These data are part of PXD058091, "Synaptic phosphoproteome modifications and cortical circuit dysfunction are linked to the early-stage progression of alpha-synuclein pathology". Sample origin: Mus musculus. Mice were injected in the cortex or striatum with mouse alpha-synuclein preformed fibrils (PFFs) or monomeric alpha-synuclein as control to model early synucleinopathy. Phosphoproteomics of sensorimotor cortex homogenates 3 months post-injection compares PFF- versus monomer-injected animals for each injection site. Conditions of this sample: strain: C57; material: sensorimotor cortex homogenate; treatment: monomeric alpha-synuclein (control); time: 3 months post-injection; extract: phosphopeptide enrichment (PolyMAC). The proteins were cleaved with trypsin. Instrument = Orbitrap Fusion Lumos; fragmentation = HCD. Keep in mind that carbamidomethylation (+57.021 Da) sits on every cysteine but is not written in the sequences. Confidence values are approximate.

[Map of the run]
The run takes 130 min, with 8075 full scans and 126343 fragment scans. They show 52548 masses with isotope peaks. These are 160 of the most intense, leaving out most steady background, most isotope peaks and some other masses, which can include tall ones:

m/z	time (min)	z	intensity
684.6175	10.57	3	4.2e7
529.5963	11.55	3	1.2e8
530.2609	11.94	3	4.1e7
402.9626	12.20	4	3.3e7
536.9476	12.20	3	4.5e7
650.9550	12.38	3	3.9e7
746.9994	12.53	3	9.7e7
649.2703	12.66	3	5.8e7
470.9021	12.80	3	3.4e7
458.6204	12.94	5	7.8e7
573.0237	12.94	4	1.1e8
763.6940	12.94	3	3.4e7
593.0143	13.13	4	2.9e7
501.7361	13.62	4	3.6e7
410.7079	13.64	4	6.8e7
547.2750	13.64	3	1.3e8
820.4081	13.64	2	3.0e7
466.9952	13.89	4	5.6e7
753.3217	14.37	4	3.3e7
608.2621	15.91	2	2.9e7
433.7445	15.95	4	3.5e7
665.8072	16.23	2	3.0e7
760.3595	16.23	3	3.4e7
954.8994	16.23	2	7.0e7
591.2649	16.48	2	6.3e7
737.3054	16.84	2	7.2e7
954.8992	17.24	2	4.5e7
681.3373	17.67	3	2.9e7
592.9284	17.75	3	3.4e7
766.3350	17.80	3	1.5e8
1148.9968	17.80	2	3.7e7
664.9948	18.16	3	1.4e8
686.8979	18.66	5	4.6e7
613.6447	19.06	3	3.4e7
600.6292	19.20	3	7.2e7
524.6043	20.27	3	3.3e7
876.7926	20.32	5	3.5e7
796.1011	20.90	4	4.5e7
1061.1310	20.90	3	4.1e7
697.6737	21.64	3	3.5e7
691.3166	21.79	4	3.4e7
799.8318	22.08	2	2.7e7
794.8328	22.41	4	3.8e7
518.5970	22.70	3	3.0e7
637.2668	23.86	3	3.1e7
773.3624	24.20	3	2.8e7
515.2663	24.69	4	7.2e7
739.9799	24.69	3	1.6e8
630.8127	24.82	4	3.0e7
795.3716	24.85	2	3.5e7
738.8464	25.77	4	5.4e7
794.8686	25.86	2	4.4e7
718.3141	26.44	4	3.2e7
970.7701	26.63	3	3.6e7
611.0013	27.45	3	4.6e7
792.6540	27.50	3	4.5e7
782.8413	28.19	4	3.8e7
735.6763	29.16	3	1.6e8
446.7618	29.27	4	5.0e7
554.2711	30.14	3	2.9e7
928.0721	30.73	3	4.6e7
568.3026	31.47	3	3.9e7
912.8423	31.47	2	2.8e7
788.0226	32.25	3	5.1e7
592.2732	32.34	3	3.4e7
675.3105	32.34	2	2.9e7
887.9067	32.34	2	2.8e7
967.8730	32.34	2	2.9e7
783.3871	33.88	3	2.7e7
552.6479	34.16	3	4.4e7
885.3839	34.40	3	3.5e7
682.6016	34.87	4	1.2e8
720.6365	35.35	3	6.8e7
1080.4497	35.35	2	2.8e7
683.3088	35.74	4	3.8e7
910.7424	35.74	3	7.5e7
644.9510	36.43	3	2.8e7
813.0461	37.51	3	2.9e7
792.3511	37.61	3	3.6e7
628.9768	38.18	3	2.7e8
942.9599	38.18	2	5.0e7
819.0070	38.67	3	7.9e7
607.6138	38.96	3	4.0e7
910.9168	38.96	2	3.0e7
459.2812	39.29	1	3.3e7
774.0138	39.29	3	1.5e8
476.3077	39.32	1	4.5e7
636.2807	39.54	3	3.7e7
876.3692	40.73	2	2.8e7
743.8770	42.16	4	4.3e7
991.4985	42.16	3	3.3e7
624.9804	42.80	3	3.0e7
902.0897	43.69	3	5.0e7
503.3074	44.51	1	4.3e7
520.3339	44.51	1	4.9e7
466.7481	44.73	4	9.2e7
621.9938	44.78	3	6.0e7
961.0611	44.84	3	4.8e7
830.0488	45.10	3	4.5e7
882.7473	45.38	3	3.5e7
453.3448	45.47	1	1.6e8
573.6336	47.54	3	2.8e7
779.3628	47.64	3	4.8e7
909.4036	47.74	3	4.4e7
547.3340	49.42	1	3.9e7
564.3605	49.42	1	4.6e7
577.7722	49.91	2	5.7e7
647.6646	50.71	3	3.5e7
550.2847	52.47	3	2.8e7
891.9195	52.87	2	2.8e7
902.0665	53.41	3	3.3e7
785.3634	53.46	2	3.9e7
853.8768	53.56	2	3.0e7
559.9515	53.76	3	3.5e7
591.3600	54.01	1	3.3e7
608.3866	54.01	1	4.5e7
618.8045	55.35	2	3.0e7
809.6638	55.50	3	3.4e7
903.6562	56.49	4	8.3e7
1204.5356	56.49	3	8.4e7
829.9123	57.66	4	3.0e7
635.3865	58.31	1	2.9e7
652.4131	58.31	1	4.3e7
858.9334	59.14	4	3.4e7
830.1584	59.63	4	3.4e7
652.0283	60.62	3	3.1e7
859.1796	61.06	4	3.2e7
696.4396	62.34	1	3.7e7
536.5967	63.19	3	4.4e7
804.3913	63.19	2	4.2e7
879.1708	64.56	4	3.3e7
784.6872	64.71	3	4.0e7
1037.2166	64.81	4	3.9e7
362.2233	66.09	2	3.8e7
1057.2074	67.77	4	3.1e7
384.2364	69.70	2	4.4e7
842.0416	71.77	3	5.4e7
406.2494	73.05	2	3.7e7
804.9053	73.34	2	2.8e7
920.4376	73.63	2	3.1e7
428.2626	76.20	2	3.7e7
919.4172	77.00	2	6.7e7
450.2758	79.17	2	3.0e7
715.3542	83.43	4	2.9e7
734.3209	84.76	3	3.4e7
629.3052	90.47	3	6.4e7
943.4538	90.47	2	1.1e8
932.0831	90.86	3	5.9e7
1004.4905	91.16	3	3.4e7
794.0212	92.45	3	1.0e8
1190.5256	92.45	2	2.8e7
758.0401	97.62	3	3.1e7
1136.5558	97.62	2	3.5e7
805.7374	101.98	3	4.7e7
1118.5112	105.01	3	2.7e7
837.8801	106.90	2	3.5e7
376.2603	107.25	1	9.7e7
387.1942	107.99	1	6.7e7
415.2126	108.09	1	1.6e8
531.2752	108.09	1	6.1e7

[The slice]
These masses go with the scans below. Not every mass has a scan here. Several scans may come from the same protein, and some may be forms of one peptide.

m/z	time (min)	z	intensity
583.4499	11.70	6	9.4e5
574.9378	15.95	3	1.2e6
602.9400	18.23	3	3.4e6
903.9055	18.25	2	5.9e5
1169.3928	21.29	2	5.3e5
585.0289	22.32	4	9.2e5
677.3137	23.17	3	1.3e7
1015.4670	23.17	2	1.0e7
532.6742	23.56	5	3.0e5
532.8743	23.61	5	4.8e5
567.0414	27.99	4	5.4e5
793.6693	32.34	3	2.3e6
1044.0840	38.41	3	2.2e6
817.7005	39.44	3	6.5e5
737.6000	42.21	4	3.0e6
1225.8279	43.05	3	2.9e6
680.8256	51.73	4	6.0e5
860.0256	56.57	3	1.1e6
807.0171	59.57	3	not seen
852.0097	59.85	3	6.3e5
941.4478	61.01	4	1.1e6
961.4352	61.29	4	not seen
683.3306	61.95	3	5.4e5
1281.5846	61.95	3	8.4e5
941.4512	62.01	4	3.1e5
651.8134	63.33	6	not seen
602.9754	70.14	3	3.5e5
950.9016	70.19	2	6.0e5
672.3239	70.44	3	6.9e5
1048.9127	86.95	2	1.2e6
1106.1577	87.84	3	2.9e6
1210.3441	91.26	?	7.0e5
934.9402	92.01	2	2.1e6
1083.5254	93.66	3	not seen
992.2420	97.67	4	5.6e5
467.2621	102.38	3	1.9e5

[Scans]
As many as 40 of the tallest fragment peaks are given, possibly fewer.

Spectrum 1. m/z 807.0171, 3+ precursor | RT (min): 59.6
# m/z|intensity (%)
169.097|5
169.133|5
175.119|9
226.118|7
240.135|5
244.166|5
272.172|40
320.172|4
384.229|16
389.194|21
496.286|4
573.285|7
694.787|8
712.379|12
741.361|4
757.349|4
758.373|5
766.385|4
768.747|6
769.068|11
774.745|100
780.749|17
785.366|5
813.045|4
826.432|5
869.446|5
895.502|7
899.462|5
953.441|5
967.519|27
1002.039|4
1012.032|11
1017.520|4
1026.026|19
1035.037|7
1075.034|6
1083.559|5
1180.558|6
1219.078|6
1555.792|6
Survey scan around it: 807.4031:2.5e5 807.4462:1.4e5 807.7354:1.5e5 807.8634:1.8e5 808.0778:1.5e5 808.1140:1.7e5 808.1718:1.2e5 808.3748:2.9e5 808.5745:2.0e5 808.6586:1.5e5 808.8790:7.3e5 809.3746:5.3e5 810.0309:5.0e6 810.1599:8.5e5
Suggested sequence: not identified

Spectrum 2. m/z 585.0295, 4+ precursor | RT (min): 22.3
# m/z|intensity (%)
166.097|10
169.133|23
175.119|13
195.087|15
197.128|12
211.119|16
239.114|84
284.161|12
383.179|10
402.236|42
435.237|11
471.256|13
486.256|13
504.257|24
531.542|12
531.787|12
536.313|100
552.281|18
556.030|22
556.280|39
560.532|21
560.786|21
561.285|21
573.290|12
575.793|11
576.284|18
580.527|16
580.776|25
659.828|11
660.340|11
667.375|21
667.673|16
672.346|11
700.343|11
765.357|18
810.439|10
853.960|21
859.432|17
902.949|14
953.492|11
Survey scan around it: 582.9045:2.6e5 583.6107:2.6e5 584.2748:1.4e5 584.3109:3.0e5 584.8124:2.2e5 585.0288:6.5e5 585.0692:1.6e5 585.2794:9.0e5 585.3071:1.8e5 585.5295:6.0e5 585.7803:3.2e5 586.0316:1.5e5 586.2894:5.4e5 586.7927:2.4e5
Suggested sequence: HTPVSPSSKNEKLS[Phospho]PVS[Phospho]PSAK (more likely than not, 80%) / HTPVS[Phospho]PSSKNEKLSPVS[Phospho]PSAK (less likely, 5%)
The fragments leave the site open.
Matched peaks under the best match: 169.133 internal PV-CO; 197.128 internal PV; 211.119 a2; 239.114 b2; 284.161 internal PVS; 383.179 y7++; 402.236 y4; 435.237 b4; 471.256 y5-H3PO4; 504.257 b5-H2O; 560.532 p-H3PO4++++; 560.786 p-H3PO4++++ 13C; 580.527 p-H2O++++; 580.776 p-NH3++++; 659.828 y12-H3PO4++; 667.375 y7-H3PO4; 700.343 y19+++; 765.357 y7; 859.432 y16-H3PO4++; 902.949 y17-H3PO4++

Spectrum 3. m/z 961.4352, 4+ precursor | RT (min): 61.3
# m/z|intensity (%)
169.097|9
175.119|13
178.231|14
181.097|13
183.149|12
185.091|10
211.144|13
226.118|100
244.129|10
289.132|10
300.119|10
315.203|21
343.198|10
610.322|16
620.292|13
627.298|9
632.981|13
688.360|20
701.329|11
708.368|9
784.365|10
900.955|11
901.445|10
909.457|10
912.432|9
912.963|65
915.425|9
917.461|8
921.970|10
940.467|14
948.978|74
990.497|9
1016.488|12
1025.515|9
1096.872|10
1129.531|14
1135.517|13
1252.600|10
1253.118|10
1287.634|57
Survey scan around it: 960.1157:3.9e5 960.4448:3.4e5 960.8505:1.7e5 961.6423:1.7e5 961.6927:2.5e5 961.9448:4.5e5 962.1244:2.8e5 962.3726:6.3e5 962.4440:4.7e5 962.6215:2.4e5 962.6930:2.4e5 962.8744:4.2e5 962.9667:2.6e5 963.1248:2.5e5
Suggested sequence: ATAVPDSLCKT[Phospho]PEDIST[Phospho]PPEGTKPCLQTPVTSER (about even, 55%) / ATAVPDS[Phospho]LCKTPEDIST[Phospho]PPEGTKPCLQTPVTSER (less likely, 15%) / ATAVPDSLCKTPEDIS[Phospho]T[Phospho]PPEGTKPCLQTPVTSER (less likely, 10%) / ATAVPDSLCKT[Phospho]PEDIS[Phospho]TPPEGTKPCLQTPVTSER (less likely, 5%)
The fragments leave the site open.
Matched peaks under the best match: 175.119 y1; 226.118 b3-H2O; 244.129 b3; 289.132 internal CK; 300.119 internal PDS; 315.203 a4; 343.198 b4; 610.322 internal PPEGTK; 632.981 y17+++; 688.360 y6; 701.329 internal PDSLCK; 708.368 y12++; 915.425 b9; 917.461 y8; 940.467 y17-NH3++; 948.978 y17++; 990.497 y18-H3PO4++; 1025.515 b10-H2O; 1287.634 y11

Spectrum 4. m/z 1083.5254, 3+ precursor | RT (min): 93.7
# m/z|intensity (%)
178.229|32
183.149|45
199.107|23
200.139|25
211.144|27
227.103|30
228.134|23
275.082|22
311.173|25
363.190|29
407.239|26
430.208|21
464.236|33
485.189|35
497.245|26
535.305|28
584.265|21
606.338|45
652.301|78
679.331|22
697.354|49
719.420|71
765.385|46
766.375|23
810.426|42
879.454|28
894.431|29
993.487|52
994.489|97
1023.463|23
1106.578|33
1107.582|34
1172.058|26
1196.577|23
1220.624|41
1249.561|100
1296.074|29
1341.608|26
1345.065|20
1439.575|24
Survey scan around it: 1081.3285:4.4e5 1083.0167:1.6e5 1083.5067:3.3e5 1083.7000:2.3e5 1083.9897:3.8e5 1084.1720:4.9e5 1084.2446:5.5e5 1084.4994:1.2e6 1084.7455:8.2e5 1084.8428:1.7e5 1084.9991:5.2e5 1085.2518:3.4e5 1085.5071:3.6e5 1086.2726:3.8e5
Suggested sequence: GLVHQAICNLNIT[Phospho]LPIYAKESESDQEPE (about even, 45%) / GLVHQAICNLNITLPIYAKES[Phospho]ESDQEPE (less likely, 15%) / GLVHQAICNLNITLPIYAKESES[Phospho]DQEPE (less likely, 15%) / GLVHQAICNLNITLPIY[Phospho]AKESESDQEPE (less likely, 10%)
The fragments leave the site open.
Matched peaks under the best match: 227.103 y2-H2O; 407.239 b4; 485.189 y4-NH3; 497.245 b9++; 535.305 b5; 606.338 b6; 719.420 b7; 879.454 b8; 993.487 b9; 1106.578 b10; 1107.582 b10 13C; 1220.624 b11

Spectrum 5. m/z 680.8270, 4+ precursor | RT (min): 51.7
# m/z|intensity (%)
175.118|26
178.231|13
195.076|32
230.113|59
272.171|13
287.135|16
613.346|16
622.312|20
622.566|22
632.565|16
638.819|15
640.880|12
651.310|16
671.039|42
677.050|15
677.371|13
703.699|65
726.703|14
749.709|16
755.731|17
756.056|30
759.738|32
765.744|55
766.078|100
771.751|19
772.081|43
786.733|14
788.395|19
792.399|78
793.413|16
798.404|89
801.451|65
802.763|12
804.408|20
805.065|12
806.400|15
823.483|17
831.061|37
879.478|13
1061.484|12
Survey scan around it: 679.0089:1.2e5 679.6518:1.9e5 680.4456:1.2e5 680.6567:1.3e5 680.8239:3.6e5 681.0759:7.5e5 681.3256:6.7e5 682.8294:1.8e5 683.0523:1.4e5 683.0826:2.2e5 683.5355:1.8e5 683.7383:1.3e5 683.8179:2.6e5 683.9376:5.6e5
Suggested sequence: TQGASS[Phospho]PRSS[Phospho]PSHTISRPIPMPIR (about even, 60%) / TQGAS[Phospho]SPRSS[Phospho]PSHTISRPIPMPIR (less likely, 15%) / TQGASS[Phospho]PRS[Phospho]SPSHTISRPIPMPIR (less likely, 10%)
The fragments leave the site open.
Matched peaks under the best match: 175.118 y1; 230.113 b2; 287.135 b3; 613.346 y5; 640.880 y11++; 703.699 y18+++; 801.451 y14++; 823.483 y7; 831.061 y22+++; 879.478 y16-H3PO4++

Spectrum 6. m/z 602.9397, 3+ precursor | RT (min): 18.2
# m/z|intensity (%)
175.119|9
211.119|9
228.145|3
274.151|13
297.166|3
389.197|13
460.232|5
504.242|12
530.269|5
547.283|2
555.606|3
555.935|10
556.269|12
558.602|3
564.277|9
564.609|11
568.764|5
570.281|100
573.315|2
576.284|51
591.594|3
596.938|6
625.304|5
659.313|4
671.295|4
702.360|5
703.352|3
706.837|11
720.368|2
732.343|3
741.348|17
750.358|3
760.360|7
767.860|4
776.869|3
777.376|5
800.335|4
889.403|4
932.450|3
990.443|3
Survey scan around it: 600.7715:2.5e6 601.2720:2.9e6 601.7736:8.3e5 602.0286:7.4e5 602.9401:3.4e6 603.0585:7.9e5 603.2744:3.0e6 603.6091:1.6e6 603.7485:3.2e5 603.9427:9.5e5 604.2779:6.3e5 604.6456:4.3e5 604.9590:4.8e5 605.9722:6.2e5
Suggested sequence: ARS[Phospho]YIETETESRER (almost certain, 99%)
Matched peaks: 175.119 y1; 211.119 b2-NH3; 228.145 b2; 274.151 y4++; 297.166 b3-H3PO4; 389.197 y6++; 460.232 b4-H3PO4; 504.242 y8++; 530.269 y4-NH3; 568.764 y9++; 570.281 p-H3PO4+++; 573.315 b5-H3PO4; 596.938 p-H2O+++; 625.304 y10++; 659.313 y5-NH3; 671.295 b5; 702.360 b6-H3PO4; 706.837 y11++; 741.348 y12-H3PO4++; 760.360 y6-NH3; 767.860 b13-H3PO4++; 800.335 b6; 889.403 y7-NH3; 932.450 b8-H3PO4; 990.443 y8-NH3

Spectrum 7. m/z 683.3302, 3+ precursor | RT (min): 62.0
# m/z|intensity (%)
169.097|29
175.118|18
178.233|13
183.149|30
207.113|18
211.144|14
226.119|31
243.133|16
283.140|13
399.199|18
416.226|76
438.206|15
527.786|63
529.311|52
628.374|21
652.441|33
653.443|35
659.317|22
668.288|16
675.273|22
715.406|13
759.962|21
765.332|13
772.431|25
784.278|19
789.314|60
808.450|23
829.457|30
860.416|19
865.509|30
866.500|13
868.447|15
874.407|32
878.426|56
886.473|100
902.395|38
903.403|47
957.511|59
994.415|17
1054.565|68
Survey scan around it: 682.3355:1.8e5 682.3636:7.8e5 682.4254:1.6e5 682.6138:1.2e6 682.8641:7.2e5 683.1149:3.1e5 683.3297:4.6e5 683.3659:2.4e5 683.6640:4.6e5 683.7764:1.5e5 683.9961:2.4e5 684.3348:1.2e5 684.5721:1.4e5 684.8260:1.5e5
Suggested sequence: LEAS[Phospho]TSDPLPAGGGSVLPGSR (about even, 45%) / LEASTS[Phospho]DPLPAGGGSVLPGSR (less likely, 30%) / LEAST[Phospho]SDPLPAGGGSVLPGSR (less likely, 25%)
The fragments leave the site open.
Matched peaks under the best match: 169.097 internal PA; 175.118 y1; 183.149 internal PL-CO; 211.144 internal PL; 226.119 internal PAG; 243.133 b2; 283.140 internal PAGG; 399.199 y4-NH3; 416.226 y4; 527.786 y12++; 529.311 y5; 628.374 y6; 715.406 y7; 772.431 y8; 784.278 b7; 829.457 y9; 886.473 y10; 957.511 y11; 994.415 b9; 1054.565 y12

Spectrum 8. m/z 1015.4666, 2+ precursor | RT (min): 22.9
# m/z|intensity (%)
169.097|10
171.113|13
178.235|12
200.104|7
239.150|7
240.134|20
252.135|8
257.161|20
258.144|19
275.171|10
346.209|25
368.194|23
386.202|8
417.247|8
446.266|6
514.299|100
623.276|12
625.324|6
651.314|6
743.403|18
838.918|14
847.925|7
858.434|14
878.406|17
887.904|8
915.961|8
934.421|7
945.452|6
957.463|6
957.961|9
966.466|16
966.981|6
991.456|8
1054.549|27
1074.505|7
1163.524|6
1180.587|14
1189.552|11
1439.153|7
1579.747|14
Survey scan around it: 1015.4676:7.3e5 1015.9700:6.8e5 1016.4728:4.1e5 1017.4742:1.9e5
Suggested sequence: TPGPPSSQGS[Phospho]PVDTQPAAQK (highly likely, 95%)
Matched peaks: 169.097 internal PA; 171.113 a2; 200.104 internal AQ; 240.134 internal PAA; 252.135 internal PGP; 257.161 y2-H2O; 258.144 y2-NH3; 275.171 y2; 346.209 y3; 368.194 internal QPAA; 417.247 y4; 514.299 y5; 625.324 y6-NH3; 743.403 y7; 838.918 y17-H3PO4++; 858.434 y8; 878.406 b10-H3PO4; 887.904 y17++; 915.961 y19-H3PO4++; 966.466 p-H3PO4++; 1054.549 y10; 1074.505 b12-H3PO4; 1180.587 y12-H3PO4; 1189.552 b13-H3PO4

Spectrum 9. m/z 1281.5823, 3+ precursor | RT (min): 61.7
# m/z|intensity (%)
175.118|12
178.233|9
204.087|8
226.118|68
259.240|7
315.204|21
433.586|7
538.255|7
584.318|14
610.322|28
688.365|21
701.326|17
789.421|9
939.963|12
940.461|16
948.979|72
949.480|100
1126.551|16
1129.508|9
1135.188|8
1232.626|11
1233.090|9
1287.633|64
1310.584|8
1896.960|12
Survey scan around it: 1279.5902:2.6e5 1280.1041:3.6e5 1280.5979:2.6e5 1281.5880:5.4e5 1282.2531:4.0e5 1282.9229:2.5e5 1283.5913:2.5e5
Suggested sequence: ATAVPDSLCKT[Phospho]PEDIST[Phospho]PPEGTKPCLQTPVTSER (less likely, 20%) / ATAVPDS[Phospho]LCKTPEDIST[Phospho]PPEGTKPCLQTPVTSER (less likely, 10%) / AT[Phospho]AVPDSLCKTPEDIST[Phospho]PPEGTKPCLQTPVTSER (less likely, 5%) / ATAVPDSLCKT[Phospho]PEDIS[Phospho]TPPEGTKPCLQTPVTSER (less likely, 5%)
The fragments leave the site open.
Matched peaks under the best match: 175.118 y1; 226.118 b3-H2O; 610.322 internal PPEGTK; 688.365 y6; 701.326 internal PDSLCK; 789.421 y7; 939.963 y17-H2O++; 940.461 y17-NH3++; 948.979 y17++; 949.480 y17++ 13C; 1126.551 b11-H3PO4; 1287.633 y11; 1896.960 y17

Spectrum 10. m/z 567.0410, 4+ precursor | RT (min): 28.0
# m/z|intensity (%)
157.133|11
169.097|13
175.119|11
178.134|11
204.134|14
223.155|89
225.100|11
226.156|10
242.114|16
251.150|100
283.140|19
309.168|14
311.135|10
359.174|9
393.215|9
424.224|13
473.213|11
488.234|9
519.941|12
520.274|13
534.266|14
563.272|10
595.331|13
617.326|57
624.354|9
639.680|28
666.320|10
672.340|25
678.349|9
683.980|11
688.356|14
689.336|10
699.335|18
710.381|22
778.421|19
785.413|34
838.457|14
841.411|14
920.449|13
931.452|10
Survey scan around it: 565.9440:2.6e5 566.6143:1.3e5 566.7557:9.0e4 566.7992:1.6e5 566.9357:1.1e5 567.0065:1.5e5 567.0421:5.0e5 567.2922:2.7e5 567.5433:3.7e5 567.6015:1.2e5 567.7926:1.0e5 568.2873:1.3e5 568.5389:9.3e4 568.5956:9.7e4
Suggested sequence: HLPGSPSIRT[Phospho]PEKPAPGSATGK (about even, 40%) / HLPGS[Phospho]PSIRTPEKPAPGSATGK (less likely, 30%) / HLPGSPS[Phospho]IRTPEKPAPGSATGK (less likely, 20%)
The fragments leave the site open.
Matched peaks under the best match: 169.097 internal PA; 204.134 y2; 223.155 a2; 226.156 internal KP; 242.114 internal PGS; 251.150 b2; 309.168 y7++; 393.215 y9++; 520.274 y6; 617.326 y7; 672.340 y20+++; 688.356 y8; 785.413 y9; 838.457 y17-H3PO4++

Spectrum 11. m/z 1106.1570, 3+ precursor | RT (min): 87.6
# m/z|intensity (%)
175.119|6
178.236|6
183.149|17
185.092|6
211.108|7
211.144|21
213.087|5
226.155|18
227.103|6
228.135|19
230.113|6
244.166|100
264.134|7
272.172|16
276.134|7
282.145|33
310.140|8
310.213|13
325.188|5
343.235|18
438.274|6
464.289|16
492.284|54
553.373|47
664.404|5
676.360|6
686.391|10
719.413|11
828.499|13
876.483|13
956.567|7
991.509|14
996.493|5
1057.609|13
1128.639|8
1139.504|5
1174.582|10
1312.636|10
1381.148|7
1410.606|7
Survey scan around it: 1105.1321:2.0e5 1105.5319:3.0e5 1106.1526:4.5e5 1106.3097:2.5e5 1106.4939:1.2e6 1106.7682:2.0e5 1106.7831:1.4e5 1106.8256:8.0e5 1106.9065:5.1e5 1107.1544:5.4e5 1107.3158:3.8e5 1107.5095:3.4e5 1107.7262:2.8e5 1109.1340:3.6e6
Suggested sequence: VQPPSPLPS[Phospho]SIDSNS[Phospho]S[Phospho]PEEATQFQPIVPK (less likely, 15%) / VQPPSPLPSS[Phospho]IDSNS[Phospho]S[Phospho]PEEATQFQPIVPK (less likely, 10%) / VQPPSPLPSSIDS[Phospho]NS[Phospho]S[Phospho]PEEATQFQPIVPK (less likely, 10%) / VQPPSPLPS[Phospho]S[Phospho]IDSNSS[Phospho]PEEATQFQPIVPK (less likely, 10%)
The fragments leave the site open.
Matched peaks under the best match: 183.149 internal PL-CO; 185.092 internal PS; 211.108 b2-NH3; 211.144 internal PL; 226.155 y2-H2O; 227.103 internal PE; 228.135 b2; 230.113 internal TQ; 244.166 y2; 264.134 internal PPS-H2O; 276.134 internal QF; 282.145 internal PPS; 310.213 internal PIV; 325.188 b3; 343.235 y3; 438.274 internal QPIV; 492.284 internal PPSPL; 553.373 y5; 664.404 y6-NH3; 719.413 b7; 828.499 y7; 956.567 y8; 1057.609 y9; 1128.639 y10

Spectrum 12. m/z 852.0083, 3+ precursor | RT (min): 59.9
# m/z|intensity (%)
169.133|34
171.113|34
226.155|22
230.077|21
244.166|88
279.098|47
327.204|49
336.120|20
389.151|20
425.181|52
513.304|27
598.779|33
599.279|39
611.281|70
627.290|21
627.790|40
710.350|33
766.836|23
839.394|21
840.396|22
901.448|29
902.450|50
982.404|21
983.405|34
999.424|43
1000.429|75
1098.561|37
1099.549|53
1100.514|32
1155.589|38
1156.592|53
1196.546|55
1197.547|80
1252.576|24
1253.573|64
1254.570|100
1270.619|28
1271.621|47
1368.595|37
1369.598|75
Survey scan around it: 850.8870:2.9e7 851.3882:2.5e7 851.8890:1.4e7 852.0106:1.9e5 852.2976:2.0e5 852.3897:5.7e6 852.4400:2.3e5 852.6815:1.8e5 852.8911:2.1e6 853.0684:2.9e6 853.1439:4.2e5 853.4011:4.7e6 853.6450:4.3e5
Suggested sequence: CEASNIVGKAHSDYM[Oxidation]LY[Phospho]VY[Phospho]GT (less likely, 10%) / CEASNIVGKAHSDY[Phospho]M[Oxidation]LY[Phospho]VYGT (less likely, 10%) / CEASNIVGKAHSDYM[Oxidation]LYVY[Phospho]GT[Phospho] (less likely, 5%) / CEASNIVGKAHSDY[Phospho]M[Oxidation]LYVY[Phospho]GT (less likely, 5%)
The fragments leave the site open.
Matched peaks under the best match: 627.790 b12++; 766.836 b14++; 1254.570 b12; 1369.598 b13

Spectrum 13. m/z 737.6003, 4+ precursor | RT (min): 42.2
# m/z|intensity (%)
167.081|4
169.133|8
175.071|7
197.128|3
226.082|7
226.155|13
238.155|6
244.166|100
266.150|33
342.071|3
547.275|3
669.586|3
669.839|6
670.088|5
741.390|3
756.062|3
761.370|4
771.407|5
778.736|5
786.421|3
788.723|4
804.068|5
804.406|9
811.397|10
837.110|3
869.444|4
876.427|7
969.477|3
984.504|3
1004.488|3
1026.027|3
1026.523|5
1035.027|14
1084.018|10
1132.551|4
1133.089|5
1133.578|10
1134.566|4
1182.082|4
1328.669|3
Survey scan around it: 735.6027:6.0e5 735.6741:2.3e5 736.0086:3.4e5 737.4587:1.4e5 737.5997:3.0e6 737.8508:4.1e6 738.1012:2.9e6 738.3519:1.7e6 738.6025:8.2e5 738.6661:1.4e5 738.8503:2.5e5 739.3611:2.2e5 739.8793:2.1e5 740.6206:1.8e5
Suggested sequence: unassigned

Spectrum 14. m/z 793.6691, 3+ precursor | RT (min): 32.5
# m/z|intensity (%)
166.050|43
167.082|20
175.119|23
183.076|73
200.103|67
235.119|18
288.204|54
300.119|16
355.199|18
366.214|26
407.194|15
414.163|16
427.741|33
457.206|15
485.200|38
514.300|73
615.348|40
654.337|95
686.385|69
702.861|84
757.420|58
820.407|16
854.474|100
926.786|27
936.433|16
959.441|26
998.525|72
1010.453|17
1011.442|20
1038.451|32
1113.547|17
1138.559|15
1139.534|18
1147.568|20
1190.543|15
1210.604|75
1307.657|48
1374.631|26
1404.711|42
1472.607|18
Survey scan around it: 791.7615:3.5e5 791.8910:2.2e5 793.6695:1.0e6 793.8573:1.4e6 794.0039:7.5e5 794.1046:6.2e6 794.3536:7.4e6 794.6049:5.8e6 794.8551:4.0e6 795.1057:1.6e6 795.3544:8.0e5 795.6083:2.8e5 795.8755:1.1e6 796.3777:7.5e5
Suggested sequence: RAEDSYTSQHTS[Phospho]PESEGAPHL (less likely, 35%) / RAEDSY[Phospho]TSQHTSPESEGAPHL (less likely, 15%) / RAEDSYTSQHT[Phospho]SPESEGAPHL (less likely, 5%)
The fragments leave the site open.
Matched peaks under the best match: 366.214 y3; 936.433 y9; 1010.453 a9; 1038.451 b9

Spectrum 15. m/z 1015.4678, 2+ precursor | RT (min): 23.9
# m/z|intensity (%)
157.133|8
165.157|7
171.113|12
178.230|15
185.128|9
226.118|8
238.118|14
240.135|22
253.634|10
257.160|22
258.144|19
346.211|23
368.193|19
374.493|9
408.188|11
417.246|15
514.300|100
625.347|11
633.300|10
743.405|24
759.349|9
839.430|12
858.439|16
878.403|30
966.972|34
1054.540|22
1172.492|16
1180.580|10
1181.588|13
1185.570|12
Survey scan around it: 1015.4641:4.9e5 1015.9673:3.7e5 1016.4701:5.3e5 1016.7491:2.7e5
The same precursor as scan 8. Recurring here: that scan's y3, y4, y5, y7, y8 and y10.
Suggested sequence: TPGPPSSQGS[Phospho]PVDTQPAAQK (more likely than not, 70%) / T[Phospho]PGPPSSQGSPVDTQPAAQK (less likely, 10%)
The fragments leave the site open.
Matched peaks under the best match: 171.113 a2; 226.118 internal QP; 238.118 b3-H2O; 240.135 internal PAA; 257.160 y2-H2O; 258.144 y2-NH3; 346.211 y3; 368.193 internal QPAA; 417.246 y4; 514.300 y5; 743.405 y7; 858.439 y8; 878.403 b10-H3PO4; 1054.540 y10; 1172.492 b12; 1180.580 y12-H3PO4; 1181.588 y12-H3PO4 13C

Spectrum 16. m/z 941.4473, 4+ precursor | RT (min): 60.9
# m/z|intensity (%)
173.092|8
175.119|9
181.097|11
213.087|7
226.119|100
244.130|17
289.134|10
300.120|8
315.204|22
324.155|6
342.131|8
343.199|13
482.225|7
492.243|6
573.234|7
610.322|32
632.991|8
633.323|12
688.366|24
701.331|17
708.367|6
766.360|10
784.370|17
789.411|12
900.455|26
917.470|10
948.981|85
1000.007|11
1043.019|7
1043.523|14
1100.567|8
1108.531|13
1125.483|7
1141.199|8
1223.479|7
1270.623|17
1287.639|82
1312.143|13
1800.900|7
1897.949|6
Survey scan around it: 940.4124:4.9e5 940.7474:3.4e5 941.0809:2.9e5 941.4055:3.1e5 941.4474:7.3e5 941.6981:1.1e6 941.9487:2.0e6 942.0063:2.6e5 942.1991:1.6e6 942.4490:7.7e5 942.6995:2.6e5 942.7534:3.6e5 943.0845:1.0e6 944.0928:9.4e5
Suggested sequence: ATAVPDSLCKT[Phospho]PEDISTPPEGTKPCLQTPVTSER (more likely than not, 70%) / ATAVPDS[Phospho]LCKTPEDISTPPEGTKPCLQTPVTSER (less likely, 15%)
The fragments leave the site open.
Matched peaks under the best match: 173.092 b2; 175.119 y1; 213.087 internal PD; 226.119 b3-H2O; 244.130 b3; 289.134 internal CK; 300.120 internal PDS; 315.204 a4; 324.155 internal PPE; 342.131 internal PED; 343.199 b4; 482.225 internal PPEGT; 492.243 y4; 573.234 internal PDSLC; 610.322 internal PPEGTK; 632.991 y17+++; 633.323 y17+++ 13C; 688.366 y6; 701.331 internal PDSLCK; 708.367 y12++; 789.411 y7; 900.455 y16++; 917.470 y8; 948.981 y17++; 1043.019 y19++; 1043.523 b10; 1270.623 y11-NH3; 1287.639 y11

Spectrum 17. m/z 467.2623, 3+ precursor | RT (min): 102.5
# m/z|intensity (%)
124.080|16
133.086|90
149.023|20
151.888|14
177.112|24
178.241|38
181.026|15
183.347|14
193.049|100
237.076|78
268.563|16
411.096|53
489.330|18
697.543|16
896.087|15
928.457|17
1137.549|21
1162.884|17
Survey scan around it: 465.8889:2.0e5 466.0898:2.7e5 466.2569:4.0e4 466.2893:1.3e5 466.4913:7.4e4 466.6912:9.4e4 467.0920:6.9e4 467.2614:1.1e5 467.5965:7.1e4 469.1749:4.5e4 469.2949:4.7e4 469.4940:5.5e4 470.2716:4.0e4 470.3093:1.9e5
Suggested sequence: no confident match

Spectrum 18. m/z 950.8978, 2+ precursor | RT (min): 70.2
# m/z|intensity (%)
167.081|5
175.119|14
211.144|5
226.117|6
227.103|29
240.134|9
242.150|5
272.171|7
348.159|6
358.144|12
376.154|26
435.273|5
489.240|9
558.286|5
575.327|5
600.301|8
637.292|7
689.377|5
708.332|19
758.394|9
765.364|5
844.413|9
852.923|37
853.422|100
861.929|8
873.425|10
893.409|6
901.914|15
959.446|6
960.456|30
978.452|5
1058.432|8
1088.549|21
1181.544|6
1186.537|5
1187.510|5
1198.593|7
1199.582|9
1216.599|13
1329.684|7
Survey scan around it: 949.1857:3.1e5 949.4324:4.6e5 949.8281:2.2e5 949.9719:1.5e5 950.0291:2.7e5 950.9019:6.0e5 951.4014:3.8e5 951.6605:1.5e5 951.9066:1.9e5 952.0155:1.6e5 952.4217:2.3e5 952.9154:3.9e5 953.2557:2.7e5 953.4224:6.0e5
Suggested sequence: [Acetyl]-TTMLQKS[Phospho]DSNAS[Phospho]FLR (about even, 55%) / [Acetyl]-TTMLQKSDS[Phospho]NAS[Phospho]FLR (less likely, 30%)
The fragments leave the site open.
Matched peaks under the best match: 175.119 y1; 227.103 b2-H2O; 348.159 a3; 358.144 b3-H2O; 376.154 b3; 435.273 y3; 489.240 b4; 575.327 y5-H3PO4; 689.377 y6-H3PO4; 901.914 p-H3PO4++; 1058.432 y9-H3PO4; 1186.537 y10-H3PO4

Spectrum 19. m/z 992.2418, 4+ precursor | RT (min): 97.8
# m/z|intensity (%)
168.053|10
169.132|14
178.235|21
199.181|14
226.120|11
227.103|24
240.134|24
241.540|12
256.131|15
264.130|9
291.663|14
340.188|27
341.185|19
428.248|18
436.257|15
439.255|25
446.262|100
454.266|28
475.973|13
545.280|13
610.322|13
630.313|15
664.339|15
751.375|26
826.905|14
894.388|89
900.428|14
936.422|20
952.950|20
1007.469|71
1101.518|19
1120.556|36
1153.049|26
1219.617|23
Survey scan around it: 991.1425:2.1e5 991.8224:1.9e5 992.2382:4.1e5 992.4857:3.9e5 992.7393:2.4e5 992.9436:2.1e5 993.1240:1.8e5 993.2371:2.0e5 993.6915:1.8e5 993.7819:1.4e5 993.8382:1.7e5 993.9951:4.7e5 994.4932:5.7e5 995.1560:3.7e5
Suggested sequence: LGSLTPEIVSTPSS[Phospho]PEEEDKSILNAAVLIDDSMPTTK selected as M+1 (less likely, 15%) / LGSLT[Phospho]PEIVSTPSSPEEEDKSILNAAVLIDDSMPTTK selected as M+1 (less likely, 10%) / LGSLTPEIVST[Phospho]PSSPEEEDKSILNAAVLIDDSMPTTK selected as M+1 (less likely, 10%) / LGS[Phospho]LTPEIVSTPSSPEEEDKSILNAAVLIDDSMPTTK selected as M+1 (less likely, 10%)
The fragments leave the site open.
Matched peaks under the best match: 227.103 internal PE; 240.134 b3-H2O; 340.188 internal PEI; 428.248 y4-H2O; 439.255 internal PEIV; 446.262 y4; 454.266 b5-H2O; 610.322 y11++; 664.339 y6; 894.388 y8; 1007.469 y9; 1120.556 y10; 1219.617 y11

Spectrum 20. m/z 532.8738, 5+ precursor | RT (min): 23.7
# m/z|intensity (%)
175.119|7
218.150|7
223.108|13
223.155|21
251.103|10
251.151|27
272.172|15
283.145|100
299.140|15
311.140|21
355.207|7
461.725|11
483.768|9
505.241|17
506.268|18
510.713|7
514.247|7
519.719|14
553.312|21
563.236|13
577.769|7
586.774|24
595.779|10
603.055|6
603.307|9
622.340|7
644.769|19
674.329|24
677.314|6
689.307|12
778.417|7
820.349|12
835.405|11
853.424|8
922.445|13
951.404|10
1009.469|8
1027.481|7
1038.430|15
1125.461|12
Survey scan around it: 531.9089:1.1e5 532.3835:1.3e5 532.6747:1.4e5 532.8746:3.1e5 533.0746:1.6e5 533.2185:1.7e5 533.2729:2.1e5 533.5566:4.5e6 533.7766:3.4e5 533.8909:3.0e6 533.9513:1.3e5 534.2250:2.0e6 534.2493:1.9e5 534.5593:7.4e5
Suggested sequence: no reliable match

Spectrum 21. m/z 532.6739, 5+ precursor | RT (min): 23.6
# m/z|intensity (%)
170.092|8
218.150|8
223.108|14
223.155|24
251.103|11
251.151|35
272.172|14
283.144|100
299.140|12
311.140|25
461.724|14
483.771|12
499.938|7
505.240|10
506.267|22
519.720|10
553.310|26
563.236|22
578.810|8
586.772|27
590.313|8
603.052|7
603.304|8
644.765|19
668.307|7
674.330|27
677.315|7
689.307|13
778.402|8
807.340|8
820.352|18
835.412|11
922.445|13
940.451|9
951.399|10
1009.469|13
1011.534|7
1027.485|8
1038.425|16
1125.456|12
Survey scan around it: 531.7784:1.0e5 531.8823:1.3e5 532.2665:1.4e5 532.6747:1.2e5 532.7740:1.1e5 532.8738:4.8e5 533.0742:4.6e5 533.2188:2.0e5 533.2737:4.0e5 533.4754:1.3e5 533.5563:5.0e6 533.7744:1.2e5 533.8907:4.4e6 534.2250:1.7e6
Suggested sequence: HLPGS[Phospho]PSIRTPEKPAPGSATGKHEK (about even, 40%) / HLPGSPSIRT[Phospho]PEKPAPGSATGKHEK (less likely, 15%) / HLPGSPS[Phospho]IRTPEKPAPGSATGKHEK (less likely, 5%)
The fragments leave the site open.
Matched peaks under the best match: 223.155 a2; 251.151 b2; 506.267 y10++; 590.313 y12++; 603.304 b11-H2O++; 668.307 b12-NH3++; 1011.534 y10

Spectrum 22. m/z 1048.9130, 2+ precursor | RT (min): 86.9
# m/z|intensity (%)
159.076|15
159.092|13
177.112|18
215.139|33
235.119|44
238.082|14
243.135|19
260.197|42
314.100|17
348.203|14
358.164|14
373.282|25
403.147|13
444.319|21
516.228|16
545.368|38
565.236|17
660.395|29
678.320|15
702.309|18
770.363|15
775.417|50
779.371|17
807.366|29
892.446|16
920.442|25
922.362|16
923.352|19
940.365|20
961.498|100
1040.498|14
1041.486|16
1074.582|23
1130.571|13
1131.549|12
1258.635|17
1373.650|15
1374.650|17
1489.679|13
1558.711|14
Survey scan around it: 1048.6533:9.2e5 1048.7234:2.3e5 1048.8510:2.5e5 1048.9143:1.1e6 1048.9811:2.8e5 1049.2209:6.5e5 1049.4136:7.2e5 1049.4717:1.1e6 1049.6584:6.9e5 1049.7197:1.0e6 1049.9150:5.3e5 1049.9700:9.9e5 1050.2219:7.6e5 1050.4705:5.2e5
Suggested sequence: GTGQS[Phospho]DDS[Phospho]DIWDDTALIK (highly likely, 90%) / GT[Phospho]GQSDDS[Phospho]DIWDDTALIK (less likely, 10%)
The fragments leave the site open.
Matched peaks under the best match: 159.076 b2; 159.092 imm(W); 260.197 y2; 373.282 y3; 403.147 internal DDTA; 444.319 y4; 545.368 y5; 660.395 y6; 775.417 y7; 961.498 y8; 1074.582 y9; 1258.635 y11-H3PO4; 1373.650 y12-H3PO4; 1374.650 y12-H3PO4 13C

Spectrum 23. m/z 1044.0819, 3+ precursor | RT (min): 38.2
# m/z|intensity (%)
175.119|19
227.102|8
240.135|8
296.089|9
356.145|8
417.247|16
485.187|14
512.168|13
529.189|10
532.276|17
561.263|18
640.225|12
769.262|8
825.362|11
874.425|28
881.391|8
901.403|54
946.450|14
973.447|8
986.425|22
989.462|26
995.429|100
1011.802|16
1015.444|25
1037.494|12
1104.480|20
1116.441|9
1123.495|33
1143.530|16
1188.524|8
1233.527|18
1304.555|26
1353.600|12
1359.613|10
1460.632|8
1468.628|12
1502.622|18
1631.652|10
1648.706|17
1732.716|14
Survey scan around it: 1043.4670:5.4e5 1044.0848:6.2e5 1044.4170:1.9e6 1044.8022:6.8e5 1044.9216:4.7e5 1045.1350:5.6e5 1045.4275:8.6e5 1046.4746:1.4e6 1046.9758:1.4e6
Suggested sequence: ESES[Phospho]DQEPEEEIGMTSEKNPQDEQER (about even, 45%) / ES[Phospho]ESDQEPEEEIGMTSEKNPQDEQER (about even, 45%)
The fragments leave the site open.
Matched peaks under the best match: 175.119 y1; 356.145 internal EPE; 485.187 internal EPEE; 561.263 y4; 901.403 y7; 1015.444 y8; 1123.495 y19++; 1143.530 y9; 1359.613 y11

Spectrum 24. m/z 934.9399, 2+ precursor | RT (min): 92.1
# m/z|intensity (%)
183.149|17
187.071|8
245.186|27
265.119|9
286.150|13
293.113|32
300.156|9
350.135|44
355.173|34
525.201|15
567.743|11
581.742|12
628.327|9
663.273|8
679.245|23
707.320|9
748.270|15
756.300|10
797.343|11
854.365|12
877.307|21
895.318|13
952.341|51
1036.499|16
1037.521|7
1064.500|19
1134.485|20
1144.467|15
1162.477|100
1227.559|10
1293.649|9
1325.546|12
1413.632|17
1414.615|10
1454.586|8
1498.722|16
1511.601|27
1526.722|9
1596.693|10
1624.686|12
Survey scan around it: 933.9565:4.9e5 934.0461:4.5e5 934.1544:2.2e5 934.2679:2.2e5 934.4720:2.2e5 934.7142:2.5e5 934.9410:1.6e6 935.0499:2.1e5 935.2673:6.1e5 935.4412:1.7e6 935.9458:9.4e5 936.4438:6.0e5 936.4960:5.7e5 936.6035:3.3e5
Suggested sequence: RES[Phospho]PESEGPIYEGLIL (almost certain, 99%)
Matched peaks: 187.071 internal EG; 245.186 y2; 265.119 internal YE-CO; 286.150 b2; 293.113 internal YE; 300.156 internal EGL; 350.135 internal YEG; 355.173 b3-H3PO4; 525.201 b9++; 581.742 b10++; 663.273 b11++; 679.245 b5; 707.320 b13-H3PO4++; 748.270 b6-H2O; 756.300 b13++; 797.343 b7-H3PO4; 854.365 b8-H3PO4; 877.307 b7-H2O; 895.318 b7; 952.341 b8; 1064.500 b10-H3PO4; 1134.485 a10; 1144.467 b10-H2O; 1162.477 b10; 1227.559 b11-H3PO4; 1325.546 b11; 1413.632 b13-H3PO4; 1454.586 b12; 1511.601 b13; 1526.722 b14-H3PO4; 1596.693 a14; 1624.686 b14

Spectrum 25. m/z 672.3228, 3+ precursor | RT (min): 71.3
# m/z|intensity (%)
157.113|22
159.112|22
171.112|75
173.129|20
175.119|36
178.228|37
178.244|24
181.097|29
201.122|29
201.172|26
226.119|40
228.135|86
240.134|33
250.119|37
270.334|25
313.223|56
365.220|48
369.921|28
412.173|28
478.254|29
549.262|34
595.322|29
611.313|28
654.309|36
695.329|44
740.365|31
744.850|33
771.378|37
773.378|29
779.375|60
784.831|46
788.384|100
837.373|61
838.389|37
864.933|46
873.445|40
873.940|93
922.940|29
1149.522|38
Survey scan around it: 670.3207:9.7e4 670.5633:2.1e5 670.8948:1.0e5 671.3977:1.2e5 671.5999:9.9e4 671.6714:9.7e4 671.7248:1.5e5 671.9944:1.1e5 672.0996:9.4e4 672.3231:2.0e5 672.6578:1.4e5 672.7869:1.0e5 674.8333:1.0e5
Suggested sequence: GLGISVLEMS[Phospho]HRSSDFAK selected as M+1 (less likely, 30%) / GLGISVLEMSHRS[Phospho]SDFAK selected as M+1 (less likely, 20%) / GLGISVLEMSHRSS[Phospho]DFAK selected as M+1 (less likely, 15%)
The fragments leave the site open.
Matched peaks under the best match: 171.112 b2; 201.122 y2-NH3; 228.135 b3; 365.220 y3; 549.262 y5-H2O; 654.309 y6; 695.329 y12-H3PO4++; 788.384 y14-H3PO4++; 837.373 y14++; 873.445 y16-H3PO4++; 873.940 y16-H3PO4++ 13C

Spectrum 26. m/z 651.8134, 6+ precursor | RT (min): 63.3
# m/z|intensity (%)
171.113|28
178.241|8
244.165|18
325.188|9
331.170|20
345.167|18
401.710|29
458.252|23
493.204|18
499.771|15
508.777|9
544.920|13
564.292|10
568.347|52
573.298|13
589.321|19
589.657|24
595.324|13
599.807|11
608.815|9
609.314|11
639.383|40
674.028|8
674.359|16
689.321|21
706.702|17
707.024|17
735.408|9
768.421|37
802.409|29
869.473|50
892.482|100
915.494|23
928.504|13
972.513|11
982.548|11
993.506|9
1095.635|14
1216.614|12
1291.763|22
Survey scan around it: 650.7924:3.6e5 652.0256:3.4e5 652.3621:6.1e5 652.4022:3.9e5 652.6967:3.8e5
Suggested sequence: unknown

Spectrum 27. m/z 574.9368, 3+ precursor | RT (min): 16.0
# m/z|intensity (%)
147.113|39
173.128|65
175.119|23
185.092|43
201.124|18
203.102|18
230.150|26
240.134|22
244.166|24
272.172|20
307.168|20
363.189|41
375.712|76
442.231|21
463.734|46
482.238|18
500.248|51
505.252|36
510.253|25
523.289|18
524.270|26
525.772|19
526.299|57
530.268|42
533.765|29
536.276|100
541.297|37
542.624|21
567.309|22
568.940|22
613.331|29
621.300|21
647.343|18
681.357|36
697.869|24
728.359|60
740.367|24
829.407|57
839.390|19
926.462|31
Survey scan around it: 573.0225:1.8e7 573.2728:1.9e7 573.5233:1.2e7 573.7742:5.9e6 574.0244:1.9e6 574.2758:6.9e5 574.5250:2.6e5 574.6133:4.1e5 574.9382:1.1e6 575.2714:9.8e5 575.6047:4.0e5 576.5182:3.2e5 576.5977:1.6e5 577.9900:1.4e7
Suggested sequence: ETTKVGT[Phospho]PTDIHSEK (almost certain, 99%)
Matched peaks: 147.113 y1; 203.102 a2; 230.150 internal TK; 307.168 y5++; 363.189 y3; 442.231 b4-H2O; 463.734 y8++; 482.238 y4-H2O; 500.248 y4; 505.252 y9-H3PO4++; 533.765 y10-H3PO4++; 541.297 b5-H2O; 568.940 p-H2O+++; 613.331 y5; 647.343 y12-H3PO4++; 697.869 y13-H3PO4++; 728.359 y6; 829.407 y7; 926.462 y8

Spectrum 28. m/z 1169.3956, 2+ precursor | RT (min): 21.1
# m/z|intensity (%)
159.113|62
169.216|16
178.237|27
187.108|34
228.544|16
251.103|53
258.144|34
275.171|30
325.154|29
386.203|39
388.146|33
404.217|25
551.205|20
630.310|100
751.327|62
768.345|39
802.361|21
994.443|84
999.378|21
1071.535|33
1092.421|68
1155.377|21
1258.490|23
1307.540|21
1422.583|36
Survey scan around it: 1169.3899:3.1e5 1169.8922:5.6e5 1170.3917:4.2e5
Suggested sequence: SVYSGQDDES[Phospho]PES[Phospho]S[Phospho]PEEQK (about even, 60%) / SVYS[Phospho]GQDDESPES[Phospho]S[Phospho]PEEQK (less likely, 10%)
The fragments leave the site open.
Matched peaks under the best match: 159.113 a2; 187.108 b2; 251.103 internal YS; 258.144 y2-NH3; 275.171 y2; 386.203 y3-H2O; 388.146 internal SGQD; 404.217 y3; 630.310 y5; 1092.421 y9-H3PO4

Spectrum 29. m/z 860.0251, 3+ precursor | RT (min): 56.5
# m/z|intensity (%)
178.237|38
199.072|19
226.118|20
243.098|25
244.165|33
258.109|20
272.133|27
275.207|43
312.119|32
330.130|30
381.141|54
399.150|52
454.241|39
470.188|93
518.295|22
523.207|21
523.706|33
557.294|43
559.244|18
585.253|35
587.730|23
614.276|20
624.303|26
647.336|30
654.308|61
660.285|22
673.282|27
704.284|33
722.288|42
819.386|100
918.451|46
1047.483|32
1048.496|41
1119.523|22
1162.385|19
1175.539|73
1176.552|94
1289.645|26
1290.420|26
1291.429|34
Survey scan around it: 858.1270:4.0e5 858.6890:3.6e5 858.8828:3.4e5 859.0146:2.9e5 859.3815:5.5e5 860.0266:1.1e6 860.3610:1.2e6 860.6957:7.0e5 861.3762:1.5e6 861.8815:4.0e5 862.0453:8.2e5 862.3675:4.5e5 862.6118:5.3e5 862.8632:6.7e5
Suggested sequence: RDS[Phospho]LTS[Phospho]PEDELGAEVGDEAGDKK (more likely than not, 75%) / RDS[Phospho]LT[Phospho]SPEDELGAEVGDEAGDKK (less likely, 15%) / RDSLT[Phospho]S[Phospho]PEDELGAEVGDEAGDKK (less likely, 10%)
The fragments leave the site open.
Matched peaks under the best match: 258.109 internal GAE; 272.133 b2; 275.207 y2; 454.241 b4-H3PO4; 518.295 y5; 647.336 y6; 722.288 b6-H3PO4; 819.386 y8; 918.451 y9; 1047.483 y10; 1175.539 y12; 1176.552 y12 13C; 1290.420 b10; 1291.429 b10 13C

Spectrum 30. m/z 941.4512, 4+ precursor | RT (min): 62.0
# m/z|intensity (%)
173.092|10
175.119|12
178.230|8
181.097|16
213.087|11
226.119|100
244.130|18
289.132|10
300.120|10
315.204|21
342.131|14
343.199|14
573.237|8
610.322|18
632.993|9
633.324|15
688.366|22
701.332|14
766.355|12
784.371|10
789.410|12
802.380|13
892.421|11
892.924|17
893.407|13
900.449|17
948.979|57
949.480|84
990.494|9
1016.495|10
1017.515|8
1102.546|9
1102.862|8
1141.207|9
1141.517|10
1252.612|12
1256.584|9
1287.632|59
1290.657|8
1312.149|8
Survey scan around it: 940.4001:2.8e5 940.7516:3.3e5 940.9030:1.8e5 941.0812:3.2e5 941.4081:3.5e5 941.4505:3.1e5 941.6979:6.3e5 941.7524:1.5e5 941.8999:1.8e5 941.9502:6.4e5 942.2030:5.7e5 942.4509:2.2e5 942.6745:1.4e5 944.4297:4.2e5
Suggested sequence: ATAVPDSLCKTPEDIST[Phospho]PPEGTKPCLQTPVTSER (about even, 55%) / ATAVPDSLCKT[Phospho]PEDISTPPEGTKPCLQTPVTSER (less likely, 20%) / ATAVPDS[Phospho]LCKTPEDISTPPEGTKPCLQTPVTSER (less likely, 5%) / ATAVPDSLCKTPEDIS[Phospho]TPPEGTKPCLQTPVTSER (less likely, 5%)
The fragments leave the site open.
Matched peaks under the best match: 173.092 b2; 175.119 y1; 213.087 internal PD; 226.119 b3-H2O; 244.130 b3; 289.132 internal CK; 300.120 internal PDS; 315.204 a4; 342.131 internal PED; 343.199 b4; 573.237 internal PDSLC; 610.322 internal PPEGTK; 632.993 y17+++; 633.324 y17+++ 13C; 688.366 y6; 701.332 internal PDSLCK; 789.410 y7; 900.449 y16++; 948.979 y17++; 949.480 y17++ 13C; 990.494 y18-H3PO4++; 1287.632 y11

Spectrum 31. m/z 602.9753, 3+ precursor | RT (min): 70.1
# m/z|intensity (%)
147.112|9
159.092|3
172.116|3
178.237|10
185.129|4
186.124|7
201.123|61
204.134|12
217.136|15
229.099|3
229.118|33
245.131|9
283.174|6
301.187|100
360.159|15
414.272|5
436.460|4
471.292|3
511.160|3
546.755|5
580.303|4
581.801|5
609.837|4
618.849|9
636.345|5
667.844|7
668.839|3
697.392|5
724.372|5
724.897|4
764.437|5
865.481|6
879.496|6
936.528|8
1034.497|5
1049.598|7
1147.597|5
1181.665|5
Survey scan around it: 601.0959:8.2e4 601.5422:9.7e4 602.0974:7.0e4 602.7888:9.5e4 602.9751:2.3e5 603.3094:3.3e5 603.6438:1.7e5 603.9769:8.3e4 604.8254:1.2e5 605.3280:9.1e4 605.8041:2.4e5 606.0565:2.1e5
Suggested sequence: DIMLATGKLS[Phospho]PDAIPGK (almost certain, 99%)
Matched peaks: 147.112 y1; 185.129 internal LA; 186.124 y2-H2O; 201.123 a2; 204.134 y2; 217.136 internal IM-CO; 229.118 b2; 245.131 internal IM; 283.174 y3-H2O; 301.187 y3; 360.159 b3; 414.272 y4; 546.755 b10-H2O++; 581.801 y11++; 618.849 y13-H3PO4++; 667.844 y13++; 697.392 y7; 724.372 y14++; 879.496 y9-H3PO4

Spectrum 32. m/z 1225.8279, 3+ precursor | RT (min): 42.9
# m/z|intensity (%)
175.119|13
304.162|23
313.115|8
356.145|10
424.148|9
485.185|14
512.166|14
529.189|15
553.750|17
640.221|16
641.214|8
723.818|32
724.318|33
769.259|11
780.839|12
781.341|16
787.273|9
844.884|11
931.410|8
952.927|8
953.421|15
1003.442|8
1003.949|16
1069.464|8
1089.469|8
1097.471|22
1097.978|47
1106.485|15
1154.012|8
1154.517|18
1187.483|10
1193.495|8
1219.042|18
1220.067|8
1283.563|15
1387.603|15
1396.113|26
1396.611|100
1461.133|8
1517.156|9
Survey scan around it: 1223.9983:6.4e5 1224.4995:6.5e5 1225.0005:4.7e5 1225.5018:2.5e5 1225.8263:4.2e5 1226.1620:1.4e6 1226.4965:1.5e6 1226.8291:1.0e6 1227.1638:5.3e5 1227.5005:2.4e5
Suggested sequence: ESES[Phospho]DQEPEEEIGMTSEKNPQDEQERMEER (about even, 50%) / ES[Phospho]ESDQEPEEEIGMTSEKNPQDEQERMEER (about even, 40%)
The fragments leave the site open.
Matched peaks under the best match: 175.119 y1; 304.162 y2; 356.145 internal EPE; 485.185 internal EPEE; 553.750 y8++; 723.818 y11++; 724.318 y11++ 13C; 780.839 y12++; 781.341 y12++ 13C; 787.273 b7-H3PO4; 844.884 y13++; 952.927 y15++; 953.421 y15++ 13C; 1003.442 y16++; 1003.949 y16++ 13C; 1089.469 y8-NH3; 1097.471 y18++; 1097.978 y18++ 13C; 1106.485 y8; 1154.012 y19++; 1154.517 y19++ 13C; 1387.603 y23-NH3++; 1396.113 y23++

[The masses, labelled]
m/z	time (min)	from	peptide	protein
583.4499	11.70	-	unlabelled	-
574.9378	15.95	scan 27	ETTKVGT[Phospho]PTDIHSEK	Ank2
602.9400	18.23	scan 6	ARS[Phospho]YIETETESRER	Ank2
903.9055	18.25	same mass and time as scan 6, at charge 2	ARS[Phospho]YIETETESRER	Ank2
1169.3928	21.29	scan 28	SVYSGQDDES[Phospho]PES[Phospho]S[Phospho]PEEQK (uncertain)	Ank2, if the peptide is right
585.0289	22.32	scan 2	HTPVSPSSKNEKLS[Phospho]PVS[Phospho]PSAK (site uncertain)	Ank2
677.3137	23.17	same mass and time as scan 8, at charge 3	TPGPPSSQGS[Phospho]PVDTQPAAQK	Synj1
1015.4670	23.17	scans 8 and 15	TPGPPSSQGS[Phospho]PVDTQPAAQK	Synj1
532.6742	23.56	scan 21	HLPGS[Phospho]PSIRTPEKPAPGSATGKHEK (only a guess)	Ank2, if the peptide is right
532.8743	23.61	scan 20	unlabelled	-
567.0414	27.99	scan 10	HLPGSPSIRT[Phospho]PEKPAPGSATGK (site uncertain)	Ank2
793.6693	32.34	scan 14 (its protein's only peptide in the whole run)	RAEDSYTSQHTS[Phospho]PESEGAPHL (only a guess)	Eps8l2, if the peptide is right (rests on one peptide)
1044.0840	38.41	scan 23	ESES[Phospho]DQEPEEEIGMTSEKNPQDEQER (site uncertain)	a variant or close relative of Ank2
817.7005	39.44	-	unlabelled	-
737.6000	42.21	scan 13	unlabelled	-
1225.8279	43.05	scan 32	ESES[Phospho]DQEPEEEIGMTSEKNPQDEQERMEER (site uncertain)	a variant or close relative of Ank2
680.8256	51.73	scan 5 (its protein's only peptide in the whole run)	TQGASS[Phospho]PRSS[Phospho]PSHTISRPIPMPIR (site uncertain)	Dtna (rests on one peptide)
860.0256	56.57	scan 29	RDS[Phospho]LTS[Phospho]PEDELGAEVGDEAGDKK (site uncertain)	Fam171a2
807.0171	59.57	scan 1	unlabelled	-
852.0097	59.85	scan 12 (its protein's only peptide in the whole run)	CEASNIVGKAHSDYM[Oxidation]LY[Phospho]VY[Phospho]GT (only a guess)	Cadm1, if the peptide is right (rests on one peptide)
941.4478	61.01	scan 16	ATAVPDSLCKT[Phospho]PEDISTPPEGTKPCLQTPVTSER (site uncertain)	Ank2
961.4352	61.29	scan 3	ATAVPDSLCKT[Phospho]PEDIST[Phospho]PPEGTKPCLQTPVTSER (site uncertain)	Ank2
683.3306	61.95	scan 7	LEAS[Phospho]TSDPLPAGGGSVLPGSR (site uncertain)	Psd
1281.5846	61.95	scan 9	ATAVPDSLCKT[Phospho]PEDIST[Phospho]PPEGTKPCLQTPVTSER (only a guess)	Ank2, if the peptide is right
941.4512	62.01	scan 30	ATAVPDSLCKTPEDIST[Phospho]PPEGTKPCLQTPVTSER (site uncertain)	Ank2
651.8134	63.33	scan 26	unlabelled	-
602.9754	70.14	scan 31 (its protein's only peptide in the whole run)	DIMLATGKLS[Phospho]PDAIPGK	Fasn (rests on one peptide)
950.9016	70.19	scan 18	[Acetyl]-TTMLQKS[Phospho]DSNAS[Phospho]FLR (site uncertain)	a variant or close relative of Ank2
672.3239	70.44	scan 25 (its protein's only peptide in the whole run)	GLGISVLEMS[Phospho]HRSSDFAK selected as M+1 (only a guess)	Psat1, if the peptide is right (rests on one peptide)
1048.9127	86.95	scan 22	GTGQS[Phospho]DDS[Phospho]DIWDDTALIK (site uncertain)	Smn1
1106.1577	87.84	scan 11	VQPPSPLPS[Phospho]SIDSNS[Phospho]S[Phospho]PEEATQFQPIVPK (only a guess)	Ank2, if the peptide is right
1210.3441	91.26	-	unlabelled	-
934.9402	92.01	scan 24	RES[Phospho]PESEGPIYEGLIL	Vps35
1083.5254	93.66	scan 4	GLVHQAICNLNIT[Phospho]LPIYAKESESDQEPE (site uncertain)	Ank2
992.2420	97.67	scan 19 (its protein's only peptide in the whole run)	LGSLTPEIVSTPSS[Phospho]PEEEDKSILNAAVLIDDSMPTTK selected as M+1 (only a guess)	Ubxn2b, if the peptide is right (rests on one peptide)
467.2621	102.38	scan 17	unlabelled	-

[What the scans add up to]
- Scans 2, 3, 4, 6, 10, 16, 18, 23, 27, 30 and 32: 9 peptides of Ankyrin-2 (Ank2, Q8C8R3) or of its close relatives. Scans 9, 11, 21 and 28 may belong here too.